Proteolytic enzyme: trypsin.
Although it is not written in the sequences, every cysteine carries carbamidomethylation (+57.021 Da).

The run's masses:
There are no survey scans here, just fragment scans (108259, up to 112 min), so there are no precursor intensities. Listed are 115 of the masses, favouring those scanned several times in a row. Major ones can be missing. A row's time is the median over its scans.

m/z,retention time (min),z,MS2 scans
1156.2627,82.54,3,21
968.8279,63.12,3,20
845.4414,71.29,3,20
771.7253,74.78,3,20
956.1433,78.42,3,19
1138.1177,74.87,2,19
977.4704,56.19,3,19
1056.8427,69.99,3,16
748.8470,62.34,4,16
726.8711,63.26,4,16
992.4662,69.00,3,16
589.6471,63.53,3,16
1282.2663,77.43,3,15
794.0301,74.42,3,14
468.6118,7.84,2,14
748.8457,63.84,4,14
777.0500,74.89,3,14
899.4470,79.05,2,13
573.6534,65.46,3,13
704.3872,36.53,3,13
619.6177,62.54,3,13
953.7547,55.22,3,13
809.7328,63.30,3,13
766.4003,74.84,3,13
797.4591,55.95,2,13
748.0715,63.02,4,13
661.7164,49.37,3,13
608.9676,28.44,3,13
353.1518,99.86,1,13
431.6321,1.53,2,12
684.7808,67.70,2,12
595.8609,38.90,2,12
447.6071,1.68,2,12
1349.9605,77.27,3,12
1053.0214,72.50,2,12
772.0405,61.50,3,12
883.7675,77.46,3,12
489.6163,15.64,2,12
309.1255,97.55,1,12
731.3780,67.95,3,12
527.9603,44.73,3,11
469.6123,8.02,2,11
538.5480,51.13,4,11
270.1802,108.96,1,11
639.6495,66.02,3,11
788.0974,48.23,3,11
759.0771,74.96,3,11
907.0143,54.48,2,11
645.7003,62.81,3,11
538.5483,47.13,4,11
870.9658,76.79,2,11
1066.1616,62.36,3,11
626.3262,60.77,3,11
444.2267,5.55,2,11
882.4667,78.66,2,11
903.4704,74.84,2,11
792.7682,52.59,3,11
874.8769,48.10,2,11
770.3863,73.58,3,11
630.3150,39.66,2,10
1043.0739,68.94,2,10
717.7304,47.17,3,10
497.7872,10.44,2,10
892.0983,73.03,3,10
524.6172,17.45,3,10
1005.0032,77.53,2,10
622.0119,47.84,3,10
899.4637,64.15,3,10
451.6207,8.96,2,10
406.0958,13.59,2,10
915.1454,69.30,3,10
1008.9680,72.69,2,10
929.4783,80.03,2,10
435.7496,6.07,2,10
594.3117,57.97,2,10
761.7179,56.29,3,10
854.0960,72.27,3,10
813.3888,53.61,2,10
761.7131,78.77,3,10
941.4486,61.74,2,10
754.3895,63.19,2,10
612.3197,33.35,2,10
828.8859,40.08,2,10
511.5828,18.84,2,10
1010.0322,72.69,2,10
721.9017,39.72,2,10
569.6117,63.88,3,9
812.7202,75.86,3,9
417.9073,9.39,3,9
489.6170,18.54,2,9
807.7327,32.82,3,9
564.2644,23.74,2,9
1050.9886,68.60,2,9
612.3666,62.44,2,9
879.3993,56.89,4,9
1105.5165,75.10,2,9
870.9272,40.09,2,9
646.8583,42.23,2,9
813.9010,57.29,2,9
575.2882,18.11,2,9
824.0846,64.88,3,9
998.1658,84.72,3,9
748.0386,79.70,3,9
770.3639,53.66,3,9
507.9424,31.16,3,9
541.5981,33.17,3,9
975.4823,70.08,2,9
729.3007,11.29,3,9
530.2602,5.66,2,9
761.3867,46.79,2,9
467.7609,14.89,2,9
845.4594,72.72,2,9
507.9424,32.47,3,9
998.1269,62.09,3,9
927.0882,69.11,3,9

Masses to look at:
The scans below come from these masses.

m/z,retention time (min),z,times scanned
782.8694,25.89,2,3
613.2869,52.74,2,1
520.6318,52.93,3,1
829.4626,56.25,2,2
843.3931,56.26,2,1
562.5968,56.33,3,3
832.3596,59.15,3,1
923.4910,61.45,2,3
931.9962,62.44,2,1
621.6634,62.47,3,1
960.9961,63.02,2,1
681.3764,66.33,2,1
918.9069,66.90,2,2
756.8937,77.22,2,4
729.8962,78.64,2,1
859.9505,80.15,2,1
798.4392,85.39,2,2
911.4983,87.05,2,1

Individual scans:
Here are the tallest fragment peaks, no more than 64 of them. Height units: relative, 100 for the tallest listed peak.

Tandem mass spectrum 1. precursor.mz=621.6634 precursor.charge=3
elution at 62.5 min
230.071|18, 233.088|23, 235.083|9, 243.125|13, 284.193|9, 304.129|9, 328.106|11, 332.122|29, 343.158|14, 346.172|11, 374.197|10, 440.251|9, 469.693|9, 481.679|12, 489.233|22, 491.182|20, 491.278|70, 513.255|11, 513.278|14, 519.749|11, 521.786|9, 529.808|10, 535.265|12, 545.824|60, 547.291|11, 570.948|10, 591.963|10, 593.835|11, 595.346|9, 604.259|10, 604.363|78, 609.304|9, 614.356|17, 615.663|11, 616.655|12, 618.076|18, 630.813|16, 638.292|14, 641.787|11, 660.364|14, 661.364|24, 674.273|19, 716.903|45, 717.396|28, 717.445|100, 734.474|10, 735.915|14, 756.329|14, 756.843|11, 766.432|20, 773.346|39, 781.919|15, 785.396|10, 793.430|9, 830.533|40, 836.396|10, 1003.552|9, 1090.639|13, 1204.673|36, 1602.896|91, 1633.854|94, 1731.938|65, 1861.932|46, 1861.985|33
ID: MEAVLNDPYILITDKK [0.99]
Annotated peaks: 491.278 -> y4, 604.363 -> y5, 717.445 -> y6, 830.533 -> y7, 1090.639 -> y9, 545.824 -> y9 2+, 660.364 -> y11 2+, 716.903 -> y12 2+, 766.432 -> y13 2+, 1602.896 -> y14, 1731.938 -> y15, 332.122 -> b3, 773.346 -> b7, 793.430 -> y14-NH3 2+, 304.129 -> a3, 615.663 -> precursor-H2O 3+, 284.193 -> int(AVL), 343.158 -> int(LND), 489.233 -> int(DPYI)

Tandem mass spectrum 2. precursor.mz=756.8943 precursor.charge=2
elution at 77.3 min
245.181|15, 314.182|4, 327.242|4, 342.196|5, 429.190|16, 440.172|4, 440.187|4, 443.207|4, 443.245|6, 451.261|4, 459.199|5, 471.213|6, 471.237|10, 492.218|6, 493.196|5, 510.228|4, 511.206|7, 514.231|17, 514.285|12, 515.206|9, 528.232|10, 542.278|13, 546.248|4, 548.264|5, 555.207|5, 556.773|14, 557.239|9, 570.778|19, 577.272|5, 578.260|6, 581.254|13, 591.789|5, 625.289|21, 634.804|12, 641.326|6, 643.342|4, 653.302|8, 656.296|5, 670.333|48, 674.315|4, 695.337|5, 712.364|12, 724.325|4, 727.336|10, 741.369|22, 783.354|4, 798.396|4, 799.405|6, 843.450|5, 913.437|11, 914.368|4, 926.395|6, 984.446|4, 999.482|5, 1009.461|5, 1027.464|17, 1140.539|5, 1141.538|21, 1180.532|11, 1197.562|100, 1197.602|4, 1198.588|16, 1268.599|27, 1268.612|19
ID: LLDEAQAGDNIGALL [0.99]
Annotated peaks: 245.181 -> y2, 843.450 -> y9, 342.196 -> b3, 471.237 -> b4, 542.278 -> b5, 670.333 -> b6, 741.369 -> b7, 798.396 -> b8, 913.437 -> b9, 1027.464 -> b10, 1140.539 -> b11, 1197.562 -> b12, 1268.612 -> b13, 653.302 -> b6-NH3, 1009.461 -> b10-H2O, 1180.532 -> b12-NH3, 443.245 -> a4, 514.285 -> a5

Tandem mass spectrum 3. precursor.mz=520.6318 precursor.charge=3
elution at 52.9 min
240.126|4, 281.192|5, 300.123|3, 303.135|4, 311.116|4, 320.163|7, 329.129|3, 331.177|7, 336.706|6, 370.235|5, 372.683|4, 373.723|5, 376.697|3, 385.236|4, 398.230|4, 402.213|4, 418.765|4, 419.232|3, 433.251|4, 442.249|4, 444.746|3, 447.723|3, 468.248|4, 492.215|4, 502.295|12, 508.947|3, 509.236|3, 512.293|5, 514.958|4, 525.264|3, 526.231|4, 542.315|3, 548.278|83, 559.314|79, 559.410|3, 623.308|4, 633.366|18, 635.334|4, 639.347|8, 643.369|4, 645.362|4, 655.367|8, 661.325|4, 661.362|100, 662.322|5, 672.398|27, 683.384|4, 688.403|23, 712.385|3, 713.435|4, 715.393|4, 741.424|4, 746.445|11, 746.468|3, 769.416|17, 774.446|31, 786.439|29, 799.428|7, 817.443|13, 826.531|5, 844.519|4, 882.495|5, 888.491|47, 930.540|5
ID: YRVELLNIGNQLK [0.99]
Annotated peaks: 502.295 -> y4, 559.314 -> y5, 672.398 -> y6, 336.706 -> y6 2+, 786.439 -> y7, 419.232 -> b3, 548.278 -> b4, 661.362 -> b5, 774.446 -> b6, 888.491 -> b7, 444.746 -> b7 2+, 655.367 -> y6-NH3, 769.416 -> y7-NH3, 882.495 -> y8-NH3, 402.213 -> b3-NH3, 633.366 -> a5, 746.445 -> a6, 514.958 -> precursor-NH3 3+

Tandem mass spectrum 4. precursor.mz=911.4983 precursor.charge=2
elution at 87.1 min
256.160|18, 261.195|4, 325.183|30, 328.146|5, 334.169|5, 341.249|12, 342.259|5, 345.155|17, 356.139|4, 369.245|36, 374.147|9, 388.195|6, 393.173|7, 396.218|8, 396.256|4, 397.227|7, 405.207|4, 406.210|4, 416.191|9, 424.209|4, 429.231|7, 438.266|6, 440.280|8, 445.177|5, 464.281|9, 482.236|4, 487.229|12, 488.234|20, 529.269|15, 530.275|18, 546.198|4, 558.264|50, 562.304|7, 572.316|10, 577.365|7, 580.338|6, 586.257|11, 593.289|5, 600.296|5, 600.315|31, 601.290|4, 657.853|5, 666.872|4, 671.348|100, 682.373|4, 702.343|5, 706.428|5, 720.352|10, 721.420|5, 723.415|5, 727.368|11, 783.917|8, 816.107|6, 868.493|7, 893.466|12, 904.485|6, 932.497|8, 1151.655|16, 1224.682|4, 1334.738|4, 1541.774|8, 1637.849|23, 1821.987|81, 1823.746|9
ID: IAAICAAPSVFSGLGFLK [0.99]
Annotated peaks: 464.281 -> y4, 577.365 -> y5, 721.420 -> y7, 868.493 -> y8, 1151.655 -> y11, 727.368 -> y14 2+, 783.917 -> y15 2+, 1637.849 -> y16, 256.160 -> b3, 369.245 -> b4, 529.269 -> b5, 600.315 -> b6, 671.348 -> b7, 341.249 -> a4, 572.316 -> a6, 1821.987 -> precursor, 345.155 -> int(AIC), 405.207 -> int(FSGL), 416.191 -> int(AAIC)

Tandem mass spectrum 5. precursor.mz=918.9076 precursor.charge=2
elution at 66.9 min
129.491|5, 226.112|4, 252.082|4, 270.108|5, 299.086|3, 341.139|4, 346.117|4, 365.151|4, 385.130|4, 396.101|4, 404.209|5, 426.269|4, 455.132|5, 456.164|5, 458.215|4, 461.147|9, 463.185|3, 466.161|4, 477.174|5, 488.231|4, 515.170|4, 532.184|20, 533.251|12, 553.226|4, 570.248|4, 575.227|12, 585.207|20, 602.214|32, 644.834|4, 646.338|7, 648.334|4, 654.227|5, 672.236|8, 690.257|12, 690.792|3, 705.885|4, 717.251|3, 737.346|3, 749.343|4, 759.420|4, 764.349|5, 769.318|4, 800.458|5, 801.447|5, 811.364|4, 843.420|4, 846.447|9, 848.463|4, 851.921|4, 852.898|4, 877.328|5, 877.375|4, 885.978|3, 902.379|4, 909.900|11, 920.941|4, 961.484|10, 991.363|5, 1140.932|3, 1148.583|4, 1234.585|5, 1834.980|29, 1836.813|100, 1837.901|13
ID: SEEDAASWDSLLEAADK [0.99]
Annotated peaks: 404.209 -> y4, 533.251 -> y5, 646.338 -> y6, 759.420 -> y7, 846.447 -> y8, 961.484 -> y9, 1234.585 -> y11, 346.117 -> b3, 461.147 -> b4, 532.184 -> b5, 690.257 -> b7, 991.363 -> b9, 737.346 -> y14-H2O 2+, 585.207 -> b6-H2O, 672.236 -> b7-H2O, 909.900 -> precursor-H2O 2+

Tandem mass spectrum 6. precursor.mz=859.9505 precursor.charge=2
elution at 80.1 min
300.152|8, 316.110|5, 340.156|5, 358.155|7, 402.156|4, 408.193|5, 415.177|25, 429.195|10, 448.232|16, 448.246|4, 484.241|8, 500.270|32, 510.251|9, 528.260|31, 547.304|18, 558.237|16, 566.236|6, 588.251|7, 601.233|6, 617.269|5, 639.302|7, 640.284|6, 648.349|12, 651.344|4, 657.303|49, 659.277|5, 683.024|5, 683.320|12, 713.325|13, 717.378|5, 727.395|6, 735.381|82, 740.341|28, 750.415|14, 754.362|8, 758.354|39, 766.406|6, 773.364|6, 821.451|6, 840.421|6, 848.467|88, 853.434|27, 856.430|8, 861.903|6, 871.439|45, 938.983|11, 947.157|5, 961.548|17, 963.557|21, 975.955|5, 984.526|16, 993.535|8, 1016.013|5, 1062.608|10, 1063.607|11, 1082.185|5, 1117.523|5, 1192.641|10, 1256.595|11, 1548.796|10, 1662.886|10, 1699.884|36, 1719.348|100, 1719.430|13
ID: VAEDLETIISTVDSVK [0.99]
Annotated peaks: 448.246 -> y4, 547.304 -> y5, 648.349 -> y6, 735.381 -> y7, 848.467 -> y8, 961.548 -> y9, 1062.608 -> y10, 1548.796 -> y14, 300.152 -> b3, 415.177 -> b4, 528.260 -> b5, 657.303 -> b6, 758.354 -> b7, 871.439 -> b8, 984.526 -> b9, 717.378 -> y7-H2O, 510.251 -> b5-H2O, 639.302 -> b6-H2O, 740.341 -> b7-H2O, 853.434 -> b8-H2O, 500.270 -> a5, 316.110 -> int(AED), 429.195 -> int(AEDL), 1063.607 -> y10 isotope

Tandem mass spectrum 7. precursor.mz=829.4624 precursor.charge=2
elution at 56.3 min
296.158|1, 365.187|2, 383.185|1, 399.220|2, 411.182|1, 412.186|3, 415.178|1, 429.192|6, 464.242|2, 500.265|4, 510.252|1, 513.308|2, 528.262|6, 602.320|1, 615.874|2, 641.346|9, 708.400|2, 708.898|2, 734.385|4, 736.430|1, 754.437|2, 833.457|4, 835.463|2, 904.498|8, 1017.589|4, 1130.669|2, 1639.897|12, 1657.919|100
ID: EIADVLLAVNRPYGK [0.99]
Annotated peaks: 464.242 -> y4, 734.385 -> y6, 833.457 -> y7, 904.498 -> y8, 1017.589 -> y9, 1130.669 -> y10, 708.400 -> y13 2+, 429.192 -> b4, 528.262 -> b5, 641.346 -> b6, 754.437 -> b7, 296.158 -> b3-H2O, 411.182 -> b4-H2O, 510.252 -> b5-H2O, 736.430 -> b7-H2O, 500.265 -> a5, 1657.919 -> precursor, 399.220 -> int(IADV), 708.898 -> y13 2+ isotope

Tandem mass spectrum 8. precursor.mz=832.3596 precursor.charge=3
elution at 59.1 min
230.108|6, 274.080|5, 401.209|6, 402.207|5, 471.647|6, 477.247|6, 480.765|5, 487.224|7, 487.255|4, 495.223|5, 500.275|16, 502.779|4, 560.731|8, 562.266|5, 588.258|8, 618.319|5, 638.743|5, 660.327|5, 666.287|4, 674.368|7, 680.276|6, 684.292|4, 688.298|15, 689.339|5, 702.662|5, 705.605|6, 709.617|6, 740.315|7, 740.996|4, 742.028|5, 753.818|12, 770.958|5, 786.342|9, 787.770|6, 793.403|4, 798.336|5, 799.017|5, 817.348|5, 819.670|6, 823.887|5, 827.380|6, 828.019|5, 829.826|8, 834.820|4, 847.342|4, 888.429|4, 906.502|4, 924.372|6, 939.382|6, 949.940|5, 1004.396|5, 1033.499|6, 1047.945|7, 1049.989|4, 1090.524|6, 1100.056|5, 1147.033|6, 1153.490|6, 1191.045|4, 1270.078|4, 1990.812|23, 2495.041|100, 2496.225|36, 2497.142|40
ID: NGFSVLDDSHTMAMGEDGMVEPR [0.90]
Annotated peaks: 401.209 -> y3, 500.275 -> y4, 495.223 -> y9 2+, 560.731 -> y10 2+, 939.382 -> y17 2+, 1990.812 -> y18, 618.319 -> b6, 688.298 -> b13 2+, 753.818 -> b14 2+, 1047.945 -> b20 2+, 786.342 -> y7-NH3, 1153.490 -> y21-H2O 2+, 487.224 -> b5-H2O, 924.372 -> b18-NH3 2+, 2495.041 -> precursor

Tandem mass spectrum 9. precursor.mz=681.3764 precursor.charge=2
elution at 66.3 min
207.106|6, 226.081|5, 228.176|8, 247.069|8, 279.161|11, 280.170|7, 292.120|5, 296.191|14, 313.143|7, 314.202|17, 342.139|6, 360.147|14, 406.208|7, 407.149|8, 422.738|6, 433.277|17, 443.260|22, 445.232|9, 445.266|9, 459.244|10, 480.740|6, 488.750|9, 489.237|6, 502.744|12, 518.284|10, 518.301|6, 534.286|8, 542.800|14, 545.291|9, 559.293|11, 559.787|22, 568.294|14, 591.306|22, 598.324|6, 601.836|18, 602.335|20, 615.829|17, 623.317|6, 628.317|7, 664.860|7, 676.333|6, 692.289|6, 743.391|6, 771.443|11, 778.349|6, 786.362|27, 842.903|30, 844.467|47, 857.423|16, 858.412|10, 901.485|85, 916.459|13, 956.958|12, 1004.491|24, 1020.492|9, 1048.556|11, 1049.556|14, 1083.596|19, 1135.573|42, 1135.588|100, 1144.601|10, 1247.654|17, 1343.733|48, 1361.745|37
ID: IISFGPRPTNFL [0.99]
Annotated peaks: 591.306 -> y5, 844.467 -> y7, 422.738 -> y7 2+, 901.485 -> y8, 1048.556 -> y9, 1135.588 -> y10, 568.294 -> y10 2+, 314.202 -> b3, 518.301 -> b5, 771.443 -> b7, 1083.596 -> b10, 615.829 -> b11 2+, 559.293 -> y10-H2O 2+, 559.787 -> y10-NH3 2+, 443.260 -> b4-H2O, 1361.745 -> precursor, 1049.556 -> y9 isotope

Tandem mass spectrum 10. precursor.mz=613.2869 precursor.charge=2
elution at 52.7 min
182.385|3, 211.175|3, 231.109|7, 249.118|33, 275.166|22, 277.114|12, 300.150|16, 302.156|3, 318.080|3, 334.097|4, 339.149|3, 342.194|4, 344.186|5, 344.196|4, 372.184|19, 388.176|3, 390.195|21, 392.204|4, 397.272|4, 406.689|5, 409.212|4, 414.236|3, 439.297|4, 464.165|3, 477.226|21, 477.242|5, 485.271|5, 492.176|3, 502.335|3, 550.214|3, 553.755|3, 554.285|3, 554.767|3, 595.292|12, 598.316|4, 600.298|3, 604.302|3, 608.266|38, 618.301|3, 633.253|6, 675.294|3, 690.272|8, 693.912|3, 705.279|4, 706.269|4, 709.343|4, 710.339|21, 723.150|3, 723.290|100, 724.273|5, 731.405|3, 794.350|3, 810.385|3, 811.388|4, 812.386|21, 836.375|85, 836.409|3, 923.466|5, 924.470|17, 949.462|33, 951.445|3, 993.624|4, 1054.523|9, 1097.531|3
ID: unidentified

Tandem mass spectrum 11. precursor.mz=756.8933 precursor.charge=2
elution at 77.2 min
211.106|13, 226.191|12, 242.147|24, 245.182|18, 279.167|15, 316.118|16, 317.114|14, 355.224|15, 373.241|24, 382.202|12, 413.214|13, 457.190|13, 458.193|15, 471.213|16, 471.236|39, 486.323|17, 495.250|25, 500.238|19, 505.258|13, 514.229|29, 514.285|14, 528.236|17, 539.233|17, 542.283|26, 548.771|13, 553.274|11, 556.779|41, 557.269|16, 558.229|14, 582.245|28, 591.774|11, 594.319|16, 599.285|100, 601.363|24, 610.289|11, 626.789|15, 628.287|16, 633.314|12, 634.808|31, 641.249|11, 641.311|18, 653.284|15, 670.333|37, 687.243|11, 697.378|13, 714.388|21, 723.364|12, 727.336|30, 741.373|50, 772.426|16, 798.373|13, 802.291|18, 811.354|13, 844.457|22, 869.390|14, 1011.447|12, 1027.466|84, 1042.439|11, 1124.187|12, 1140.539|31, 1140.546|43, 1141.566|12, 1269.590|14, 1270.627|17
The same precursor as scan 2 and at about the same time. Shared peaks include scan 2's b4, b5, b6, b7, b10, b11 and y2.
ID: LLDEAQAGDNIGALL [0.99]
Annotated peaks: 245.182 -> y2, 373.241 -> y4, 486.323 -> y5, 772.426 -> y8, 471.236 -> b4, 542.283 -> b5, 670.333 -> b6, 741.373 -> b7, 1027.466 -> b10, 1140.546 -> b11, 697.378 -> y7-H2O, 1269.590 -> y13-NH3, 723.364 -> b7-H2O, 514.285 -> a5, 242.147 -> int(IGA)

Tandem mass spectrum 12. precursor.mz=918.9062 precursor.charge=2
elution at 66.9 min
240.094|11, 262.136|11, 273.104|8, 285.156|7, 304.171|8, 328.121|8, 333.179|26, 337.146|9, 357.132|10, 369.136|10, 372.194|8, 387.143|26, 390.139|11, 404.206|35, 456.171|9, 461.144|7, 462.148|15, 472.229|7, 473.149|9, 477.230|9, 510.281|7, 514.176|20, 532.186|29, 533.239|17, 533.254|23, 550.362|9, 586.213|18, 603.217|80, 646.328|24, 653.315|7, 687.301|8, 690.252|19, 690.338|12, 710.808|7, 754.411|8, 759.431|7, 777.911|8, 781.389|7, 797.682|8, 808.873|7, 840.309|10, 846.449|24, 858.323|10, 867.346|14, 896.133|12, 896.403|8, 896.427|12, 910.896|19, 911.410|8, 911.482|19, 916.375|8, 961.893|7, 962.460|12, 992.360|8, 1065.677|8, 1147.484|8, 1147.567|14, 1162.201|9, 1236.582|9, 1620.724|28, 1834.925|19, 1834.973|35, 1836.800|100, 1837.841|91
Same precursor as scan 5 and at about the same time. The peaks in common include that scan's b4, b5, b7, y4, y5, y6, y7 and y8.
ID: SEEDAASWDSLLEAADK [0.99]
Annotated peaks: 262.136 -> y2, 333.179 -> y3, 404.206 -> y4, 533.254 -> y5, 646.328 -> y6, 759.431 -> y7, 846.449 -> y8, 1147.567 -> y10, 653.315 -> y12 2+, 1620.724 -> y15, 461.144 -> b4, 532.186 -> b5, 603.217 -> b6, 690.252 -> b7, 472.229 -> y9-H2O 2+, 514.176 -> b5-H2O, 858.323 -> b8-H2O, 1836.800 -> precursor

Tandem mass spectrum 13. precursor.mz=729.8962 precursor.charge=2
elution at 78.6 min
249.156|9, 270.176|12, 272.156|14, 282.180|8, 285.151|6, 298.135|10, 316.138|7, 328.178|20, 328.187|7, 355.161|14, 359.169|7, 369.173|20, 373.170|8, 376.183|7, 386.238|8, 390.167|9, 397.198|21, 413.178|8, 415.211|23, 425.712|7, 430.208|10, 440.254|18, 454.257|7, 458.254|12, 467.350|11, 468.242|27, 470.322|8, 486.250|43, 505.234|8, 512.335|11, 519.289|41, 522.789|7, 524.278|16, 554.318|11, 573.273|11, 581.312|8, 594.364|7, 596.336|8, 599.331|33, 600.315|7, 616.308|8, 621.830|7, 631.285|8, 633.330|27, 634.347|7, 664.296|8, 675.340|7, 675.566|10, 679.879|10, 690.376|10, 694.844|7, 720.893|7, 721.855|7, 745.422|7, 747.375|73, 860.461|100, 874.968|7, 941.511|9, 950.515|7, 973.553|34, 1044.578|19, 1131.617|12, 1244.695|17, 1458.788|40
ID: VDLSAILNNPFAGK [0.99]
Annotated peaks: 519.289 -> y5, 633.330 -> y6, 747.375 -> y7, 860.461 -> y8, 973.553 -> y9, 1044.578 -> y10, 522.789 -> y10 2+, 1131.617 -> y11, 1244.695 -> y12, 328.187 -> b3, 415.211 -> b4, 486.250 -> b5, 599.331 -> b6, 616.308 -> y6-NH3, 468.242 -> b5-H2O, 720.893 -> precursor-H2O 2+, 1458.788 -> precursor, 359.169 -> int(NPF), 430.208 -> int(NPFA)

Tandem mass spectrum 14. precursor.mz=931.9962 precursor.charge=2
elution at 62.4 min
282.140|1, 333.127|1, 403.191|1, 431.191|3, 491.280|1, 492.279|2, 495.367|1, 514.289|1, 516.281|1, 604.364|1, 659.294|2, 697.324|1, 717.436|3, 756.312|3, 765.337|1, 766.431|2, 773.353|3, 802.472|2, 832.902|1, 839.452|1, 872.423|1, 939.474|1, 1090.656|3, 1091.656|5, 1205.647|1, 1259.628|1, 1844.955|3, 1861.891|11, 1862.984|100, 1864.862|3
Same neutral mass as scan 1, in a different charge state and at about the same time. The peaks in common include that scan's b7, y4, y5, y9 and y13 2+.
ID: MEAVLNDPYILITDKK [0.90]
Annotated peaks: 491.280 -> y4, 604.364 -> y5, 1090.656 -> y9, 766.431 -> y13 2+, 431.191 -> b4, 773.353 -> b7, 1259.628 -> b11, 756.312 -> b7-NH3, 1862.984 -> precursor

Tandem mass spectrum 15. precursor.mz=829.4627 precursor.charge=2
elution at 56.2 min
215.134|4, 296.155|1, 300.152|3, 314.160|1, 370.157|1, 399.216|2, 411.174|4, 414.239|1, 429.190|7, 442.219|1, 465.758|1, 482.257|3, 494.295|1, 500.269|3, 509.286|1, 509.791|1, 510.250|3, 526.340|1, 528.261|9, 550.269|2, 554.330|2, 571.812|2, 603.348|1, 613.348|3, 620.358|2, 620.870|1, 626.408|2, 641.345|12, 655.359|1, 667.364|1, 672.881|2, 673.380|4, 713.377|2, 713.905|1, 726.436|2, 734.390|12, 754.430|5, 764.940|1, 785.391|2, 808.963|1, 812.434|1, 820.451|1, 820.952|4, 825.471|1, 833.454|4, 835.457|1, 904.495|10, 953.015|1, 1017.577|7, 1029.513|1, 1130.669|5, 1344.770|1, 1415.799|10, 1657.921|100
Same precursor as scan 7 and at about the same time. The peaks in common include that scan's b5, b6, b7, y6, y7, y8, y9 and y10.
ID: EIADVLLAVNRPYGK [0.99]
Annotated peaks: 620.358 -> y5, 734.390 -> y6, 833.454 -> y7, 904.495 -> y8, 1017.577 -> y9, 509.286 -> y9 2+, 1130.669 -> y10, 1344.770 -> y12, 672.881 -> y12 2+, 1415.799 -> y13, 764.940 -> y14 2+, 429.190 -> b4, 528.261 -> b5, 641.345 -> b6, 754.430 -> b7, 825.471 -> b8, 296.155 -> b3-H2O, 510.250 -> b5-H2O, 215.134 -> a2, 500.269 -> a5, 613.348 -> a6, 726.436 -> a7, 820.451 -> precursor-H2O 2+, 820.952 -> precursor-NH3 2+, 1657.921 -> precursor, 300.152 -> int(IAD), 509.791 -> y9 2+ isotope

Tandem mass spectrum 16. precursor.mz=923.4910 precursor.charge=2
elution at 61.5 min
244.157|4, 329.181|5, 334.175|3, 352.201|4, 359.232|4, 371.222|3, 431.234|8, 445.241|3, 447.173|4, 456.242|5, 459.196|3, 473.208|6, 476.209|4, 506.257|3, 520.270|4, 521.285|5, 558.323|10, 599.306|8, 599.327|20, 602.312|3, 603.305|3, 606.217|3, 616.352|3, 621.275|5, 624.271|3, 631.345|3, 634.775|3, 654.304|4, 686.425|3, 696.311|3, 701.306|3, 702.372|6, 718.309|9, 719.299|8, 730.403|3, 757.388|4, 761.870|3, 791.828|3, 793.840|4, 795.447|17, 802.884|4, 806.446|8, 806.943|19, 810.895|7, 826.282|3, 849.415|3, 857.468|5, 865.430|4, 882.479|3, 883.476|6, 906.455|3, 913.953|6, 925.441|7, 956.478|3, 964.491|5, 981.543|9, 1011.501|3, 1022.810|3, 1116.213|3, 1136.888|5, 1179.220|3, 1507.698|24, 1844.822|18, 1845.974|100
ID: FSPLLGSYVSPVPAQQR [0.99]
Annotated peaks: 431.234 -> y3, 599.327 -> y5, 795.447 -> y7, 882.479 -> y8, 981.543 -> y9, 806.446 -> y15 2+, 445.241 -> b4, 558.323 -> b5, 702.372 -> b7, 865.430 -> b8, 1845.974 -> precursor

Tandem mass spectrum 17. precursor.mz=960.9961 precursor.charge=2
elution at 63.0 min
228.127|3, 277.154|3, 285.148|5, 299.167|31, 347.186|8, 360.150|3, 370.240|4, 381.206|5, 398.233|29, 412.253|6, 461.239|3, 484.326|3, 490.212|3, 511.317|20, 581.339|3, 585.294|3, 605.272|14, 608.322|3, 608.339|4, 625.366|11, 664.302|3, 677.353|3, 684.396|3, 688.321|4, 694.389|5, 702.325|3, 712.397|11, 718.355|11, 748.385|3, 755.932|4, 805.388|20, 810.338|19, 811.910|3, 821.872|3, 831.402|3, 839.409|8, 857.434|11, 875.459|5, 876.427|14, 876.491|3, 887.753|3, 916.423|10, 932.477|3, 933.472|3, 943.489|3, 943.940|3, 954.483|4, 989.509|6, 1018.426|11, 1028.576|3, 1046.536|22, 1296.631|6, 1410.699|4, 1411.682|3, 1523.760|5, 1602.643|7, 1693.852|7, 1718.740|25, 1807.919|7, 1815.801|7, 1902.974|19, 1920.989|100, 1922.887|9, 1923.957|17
ID: INAVLNSYGIASIEEAEK [0.99]
Annotated peaks: 347.186 -> y3, 605.272 -> y5, 718.355 -> y6, 805.388 -> y7, 876.427 -> y8, 989.509 -> y9, 1046.536 -> y10, 1296.631 -> y12, 1410.699 -> y13, 1523.760 -> y14, 811.910 -> y15 2+, 1693.852 -> y16, 1807.919 -> y17, 299.167 -> b3, 398.233 -> b4, 511.317 -> b5, 625.366 -> b6, 712.397 -> b7, 875.459 -> b8, 932.477 -> b9, 381.206 -> b4-NH3, 608.339 -> b6-NH3, 694.389 -> b7-H2O, 857.434 -> b8-H2O, 370.240 -> a4, 684.396 -> a7, 1920.989 -> precursor, 933.472 -> b9 isotope

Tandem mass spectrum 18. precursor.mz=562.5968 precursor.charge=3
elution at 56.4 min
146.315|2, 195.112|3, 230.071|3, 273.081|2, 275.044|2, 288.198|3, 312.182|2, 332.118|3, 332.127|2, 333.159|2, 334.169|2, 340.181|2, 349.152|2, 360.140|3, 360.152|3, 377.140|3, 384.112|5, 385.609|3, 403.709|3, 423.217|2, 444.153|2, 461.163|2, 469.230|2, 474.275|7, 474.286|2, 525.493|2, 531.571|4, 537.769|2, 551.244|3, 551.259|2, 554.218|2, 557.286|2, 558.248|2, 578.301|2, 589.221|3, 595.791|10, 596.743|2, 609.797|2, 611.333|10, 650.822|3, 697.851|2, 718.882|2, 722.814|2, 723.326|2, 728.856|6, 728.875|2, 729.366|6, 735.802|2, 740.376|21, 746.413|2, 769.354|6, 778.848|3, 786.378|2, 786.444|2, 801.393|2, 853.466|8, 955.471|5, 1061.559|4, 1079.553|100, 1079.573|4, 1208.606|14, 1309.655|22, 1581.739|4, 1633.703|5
ID: NDFTEPEIEHWIR [0.99]
Annotated peaks: 288.198 -> y2, 474.286 -> y3, 611.333 -> y4, 740.376 -> y5, 853.466 -> y6, 1079.573 -> y8, 1208.606 -> y9, 1309.655 -> y10, 728.856 -> y11 2+, 786.378 -> y12 2+, 377.140 -> b3, 1061.559 -> y8-H2O, 595.791 -> y9-H2O 2+, 461.163 -> b4-NH3, 589.221 -> b5-H2O, 349.152 -> a3, 469.230 -> int(EPEI)

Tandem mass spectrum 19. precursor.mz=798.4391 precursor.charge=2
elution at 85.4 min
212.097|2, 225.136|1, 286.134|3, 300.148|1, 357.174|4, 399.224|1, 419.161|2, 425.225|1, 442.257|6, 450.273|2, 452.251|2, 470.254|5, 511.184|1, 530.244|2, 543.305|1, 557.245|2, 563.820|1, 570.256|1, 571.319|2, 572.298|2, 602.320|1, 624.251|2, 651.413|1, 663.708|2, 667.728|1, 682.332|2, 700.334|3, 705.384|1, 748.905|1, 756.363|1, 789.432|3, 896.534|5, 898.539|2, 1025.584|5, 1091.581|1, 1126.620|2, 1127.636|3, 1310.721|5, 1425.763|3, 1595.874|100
ID: VADAITEVFSLFKR [0.99]
Annotated peaks: 450.273 -> y3, 896.534 -> y7, 1025.584 -> y8, 1126.620 -> y9, 563.820 -> y9 2+, 1310.721 -> y11, 1425.763 -> y12, 748.905 -> y13 2+, 286.134 -> b3, 357.174 -> b4, 470.254 -> b5, 571.319 -> b6, 700.334 -> b7, 452.251 -> b5-H2O, 682.332 -> b7-H2O, 789.432 -> precursor-H2O 2+, 1595.874 -> precursor

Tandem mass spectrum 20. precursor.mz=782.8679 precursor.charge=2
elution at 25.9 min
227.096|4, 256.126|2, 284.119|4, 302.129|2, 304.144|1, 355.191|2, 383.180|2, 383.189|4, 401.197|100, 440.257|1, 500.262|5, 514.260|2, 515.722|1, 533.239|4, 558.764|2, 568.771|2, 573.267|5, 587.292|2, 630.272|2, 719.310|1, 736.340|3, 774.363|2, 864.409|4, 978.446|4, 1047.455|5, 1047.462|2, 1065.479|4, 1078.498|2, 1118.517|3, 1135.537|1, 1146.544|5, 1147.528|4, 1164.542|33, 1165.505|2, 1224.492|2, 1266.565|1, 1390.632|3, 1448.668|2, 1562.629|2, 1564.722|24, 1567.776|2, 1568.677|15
ID: AKVNCYGANSVPEGV [0.99]
Annotated peaks: 304.144 -> y3, 401.197 -> y4, 500.262 -> y5, 587.292 -> y6, 1266.565 -> y12, 573.267 -> b5, 736.340 -> b6, 864.409 -> b8, 978.446 -> b9, 1065.479 -> b10, 533.239 -> b10 2+, 1164.542 -> b11, 1390.632 -> b13, 383.189 -> y4-H2O, 719.310 -> b6-NH3, 1047.462 -> b10-H2O, 1146.544 -> b11-H2O, 1147.528 -> b11-NH3, 774.363 -> precursor-NH3 2+

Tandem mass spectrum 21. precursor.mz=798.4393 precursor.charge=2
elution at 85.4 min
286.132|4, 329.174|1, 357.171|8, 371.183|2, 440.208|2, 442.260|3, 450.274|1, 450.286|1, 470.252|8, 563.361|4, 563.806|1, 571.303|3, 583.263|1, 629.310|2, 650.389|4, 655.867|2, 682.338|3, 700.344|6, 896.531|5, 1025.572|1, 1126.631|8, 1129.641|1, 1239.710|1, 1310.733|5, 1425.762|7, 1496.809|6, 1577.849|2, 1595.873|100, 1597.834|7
Same precursor as scan 19 and at about the same time. Shared peaks include scan 19's b5, b7, y7, y8, y9, y9 2+, y11 and y12.
ID: VADAITEVFSLFKR [0.99]
Annotated peaks: 450.286 -> y3, 563.361 -> y4, 650.389 -> y5, 896.531 -> y7, 1025.572 -> y8, 1126.631 -> y9, 563.806 -> y9 2+, 1239.710 -> y10, 1310.733 -> y11, 655.867 -> y11 2+, 1425.762 -> y12, 1496.809 -> y13, 286.132 -> b3, 357.171 -> b4, 470.252 -> b5, 571.303 -> b6, 700.344 -> b7, 682.338 -> b7-H2O, 442.260 -> a5, 1595.873 -> precursor

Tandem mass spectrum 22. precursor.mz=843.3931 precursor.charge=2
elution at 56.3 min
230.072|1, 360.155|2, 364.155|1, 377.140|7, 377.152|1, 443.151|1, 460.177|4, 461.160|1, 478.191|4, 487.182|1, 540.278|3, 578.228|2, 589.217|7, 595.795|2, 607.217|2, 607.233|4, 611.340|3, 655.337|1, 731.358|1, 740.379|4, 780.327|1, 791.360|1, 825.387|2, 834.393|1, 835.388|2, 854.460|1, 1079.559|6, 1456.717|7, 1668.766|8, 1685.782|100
The same neutral mass as scan 18, in a different charge state and at about the same time. The peaks in common include scan 18's b3, y4, y5 and y8.
ID: NDFTEPEIEHWIR [0.99]
Annotated peaks: 611.340 -> y4, 740.379 -> y5, 1079.559 -> y8, 540.278 -> y8 2+, 1456.717 -> y11, 377.140 -> b3, 478.191 -> b4, 607.233 -> b5, 595.795 -> y9-H2O 2+, 460.177 -> b4-H2O, 461.160 -> b4-NH3, 589.217 -> b5-H2O, 834.393 -> precursor-H2O 2+, 1685.782 -> precursor

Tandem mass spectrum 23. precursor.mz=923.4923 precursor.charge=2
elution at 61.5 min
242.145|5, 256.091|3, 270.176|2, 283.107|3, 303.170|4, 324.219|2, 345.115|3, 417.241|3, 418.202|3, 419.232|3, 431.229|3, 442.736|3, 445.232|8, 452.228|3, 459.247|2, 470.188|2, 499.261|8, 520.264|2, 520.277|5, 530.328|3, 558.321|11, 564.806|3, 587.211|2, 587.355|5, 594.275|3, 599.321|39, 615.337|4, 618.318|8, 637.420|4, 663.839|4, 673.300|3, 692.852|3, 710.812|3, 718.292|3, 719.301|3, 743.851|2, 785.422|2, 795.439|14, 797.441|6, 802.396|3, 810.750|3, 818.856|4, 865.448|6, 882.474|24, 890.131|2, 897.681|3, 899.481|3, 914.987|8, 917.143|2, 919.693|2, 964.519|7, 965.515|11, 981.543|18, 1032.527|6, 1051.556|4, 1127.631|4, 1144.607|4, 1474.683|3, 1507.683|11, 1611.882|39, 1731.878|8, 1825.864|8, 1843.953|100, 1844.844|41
The same precursor as scan 16 and at about the same time. Recurring here: scan 16's b5, b8, y3, y5, y7, y8 and y9.
ID: FSPLLGSYVSPVPAQQR [0.99]
Annotated peaks: 431.229 -> y3, 599.321 -> y5, 795.439 -> y7, 882.474 -> y8, 981.543 -> y9, 1144.607 -> y10, 1611.882 -> y15, 558.321 -> b5, 865.448 -> b8, 964.519 -> b9, 1051.556 -> b10, 692.852 -> y13-NH3 2+, 797.441 -> y15-H2O 2+, 530.328 -> a5, 914.987 -> precursor-NH3 2+

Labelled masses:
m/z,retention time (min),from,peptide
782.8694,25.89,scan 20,AKVNCYGANSVPEGV
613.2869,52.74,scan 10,unassigned
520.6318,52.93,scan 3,YRVELLNIGNQLK
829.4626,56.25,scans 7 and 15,EIADVLLAVNRPYGK
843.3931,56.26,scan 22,NDFTEPEIEHWIR
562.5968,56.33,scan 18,NDFTEPEIEHWIR
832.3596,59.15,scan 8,NGFSVLDDSHTMAMGEDGMVEPR
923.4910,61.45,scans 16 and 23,FSPLLGSYVSPVPAQQR
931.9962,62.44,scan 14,MEAVLNDPYILITDKK
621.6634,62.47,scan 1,MEAVLNDPYILITDKK
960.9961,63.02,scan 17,INAVLNSYGIASIEEAEK
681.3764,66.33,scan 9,IISFGPRPTNFL
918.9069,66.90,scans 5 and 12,SEEDAASWDSLLEAADK
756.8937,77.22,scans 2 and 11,LLDEAQAGDNIGALL
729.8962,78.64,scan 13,VDLSAILNNPFAGK
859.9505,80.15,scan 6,VAEDLETIISTVDSVK
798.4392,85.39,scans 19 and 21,VADAITEVFSLFKR
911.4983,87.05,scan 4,IAAICAAPSVFSGLGFLK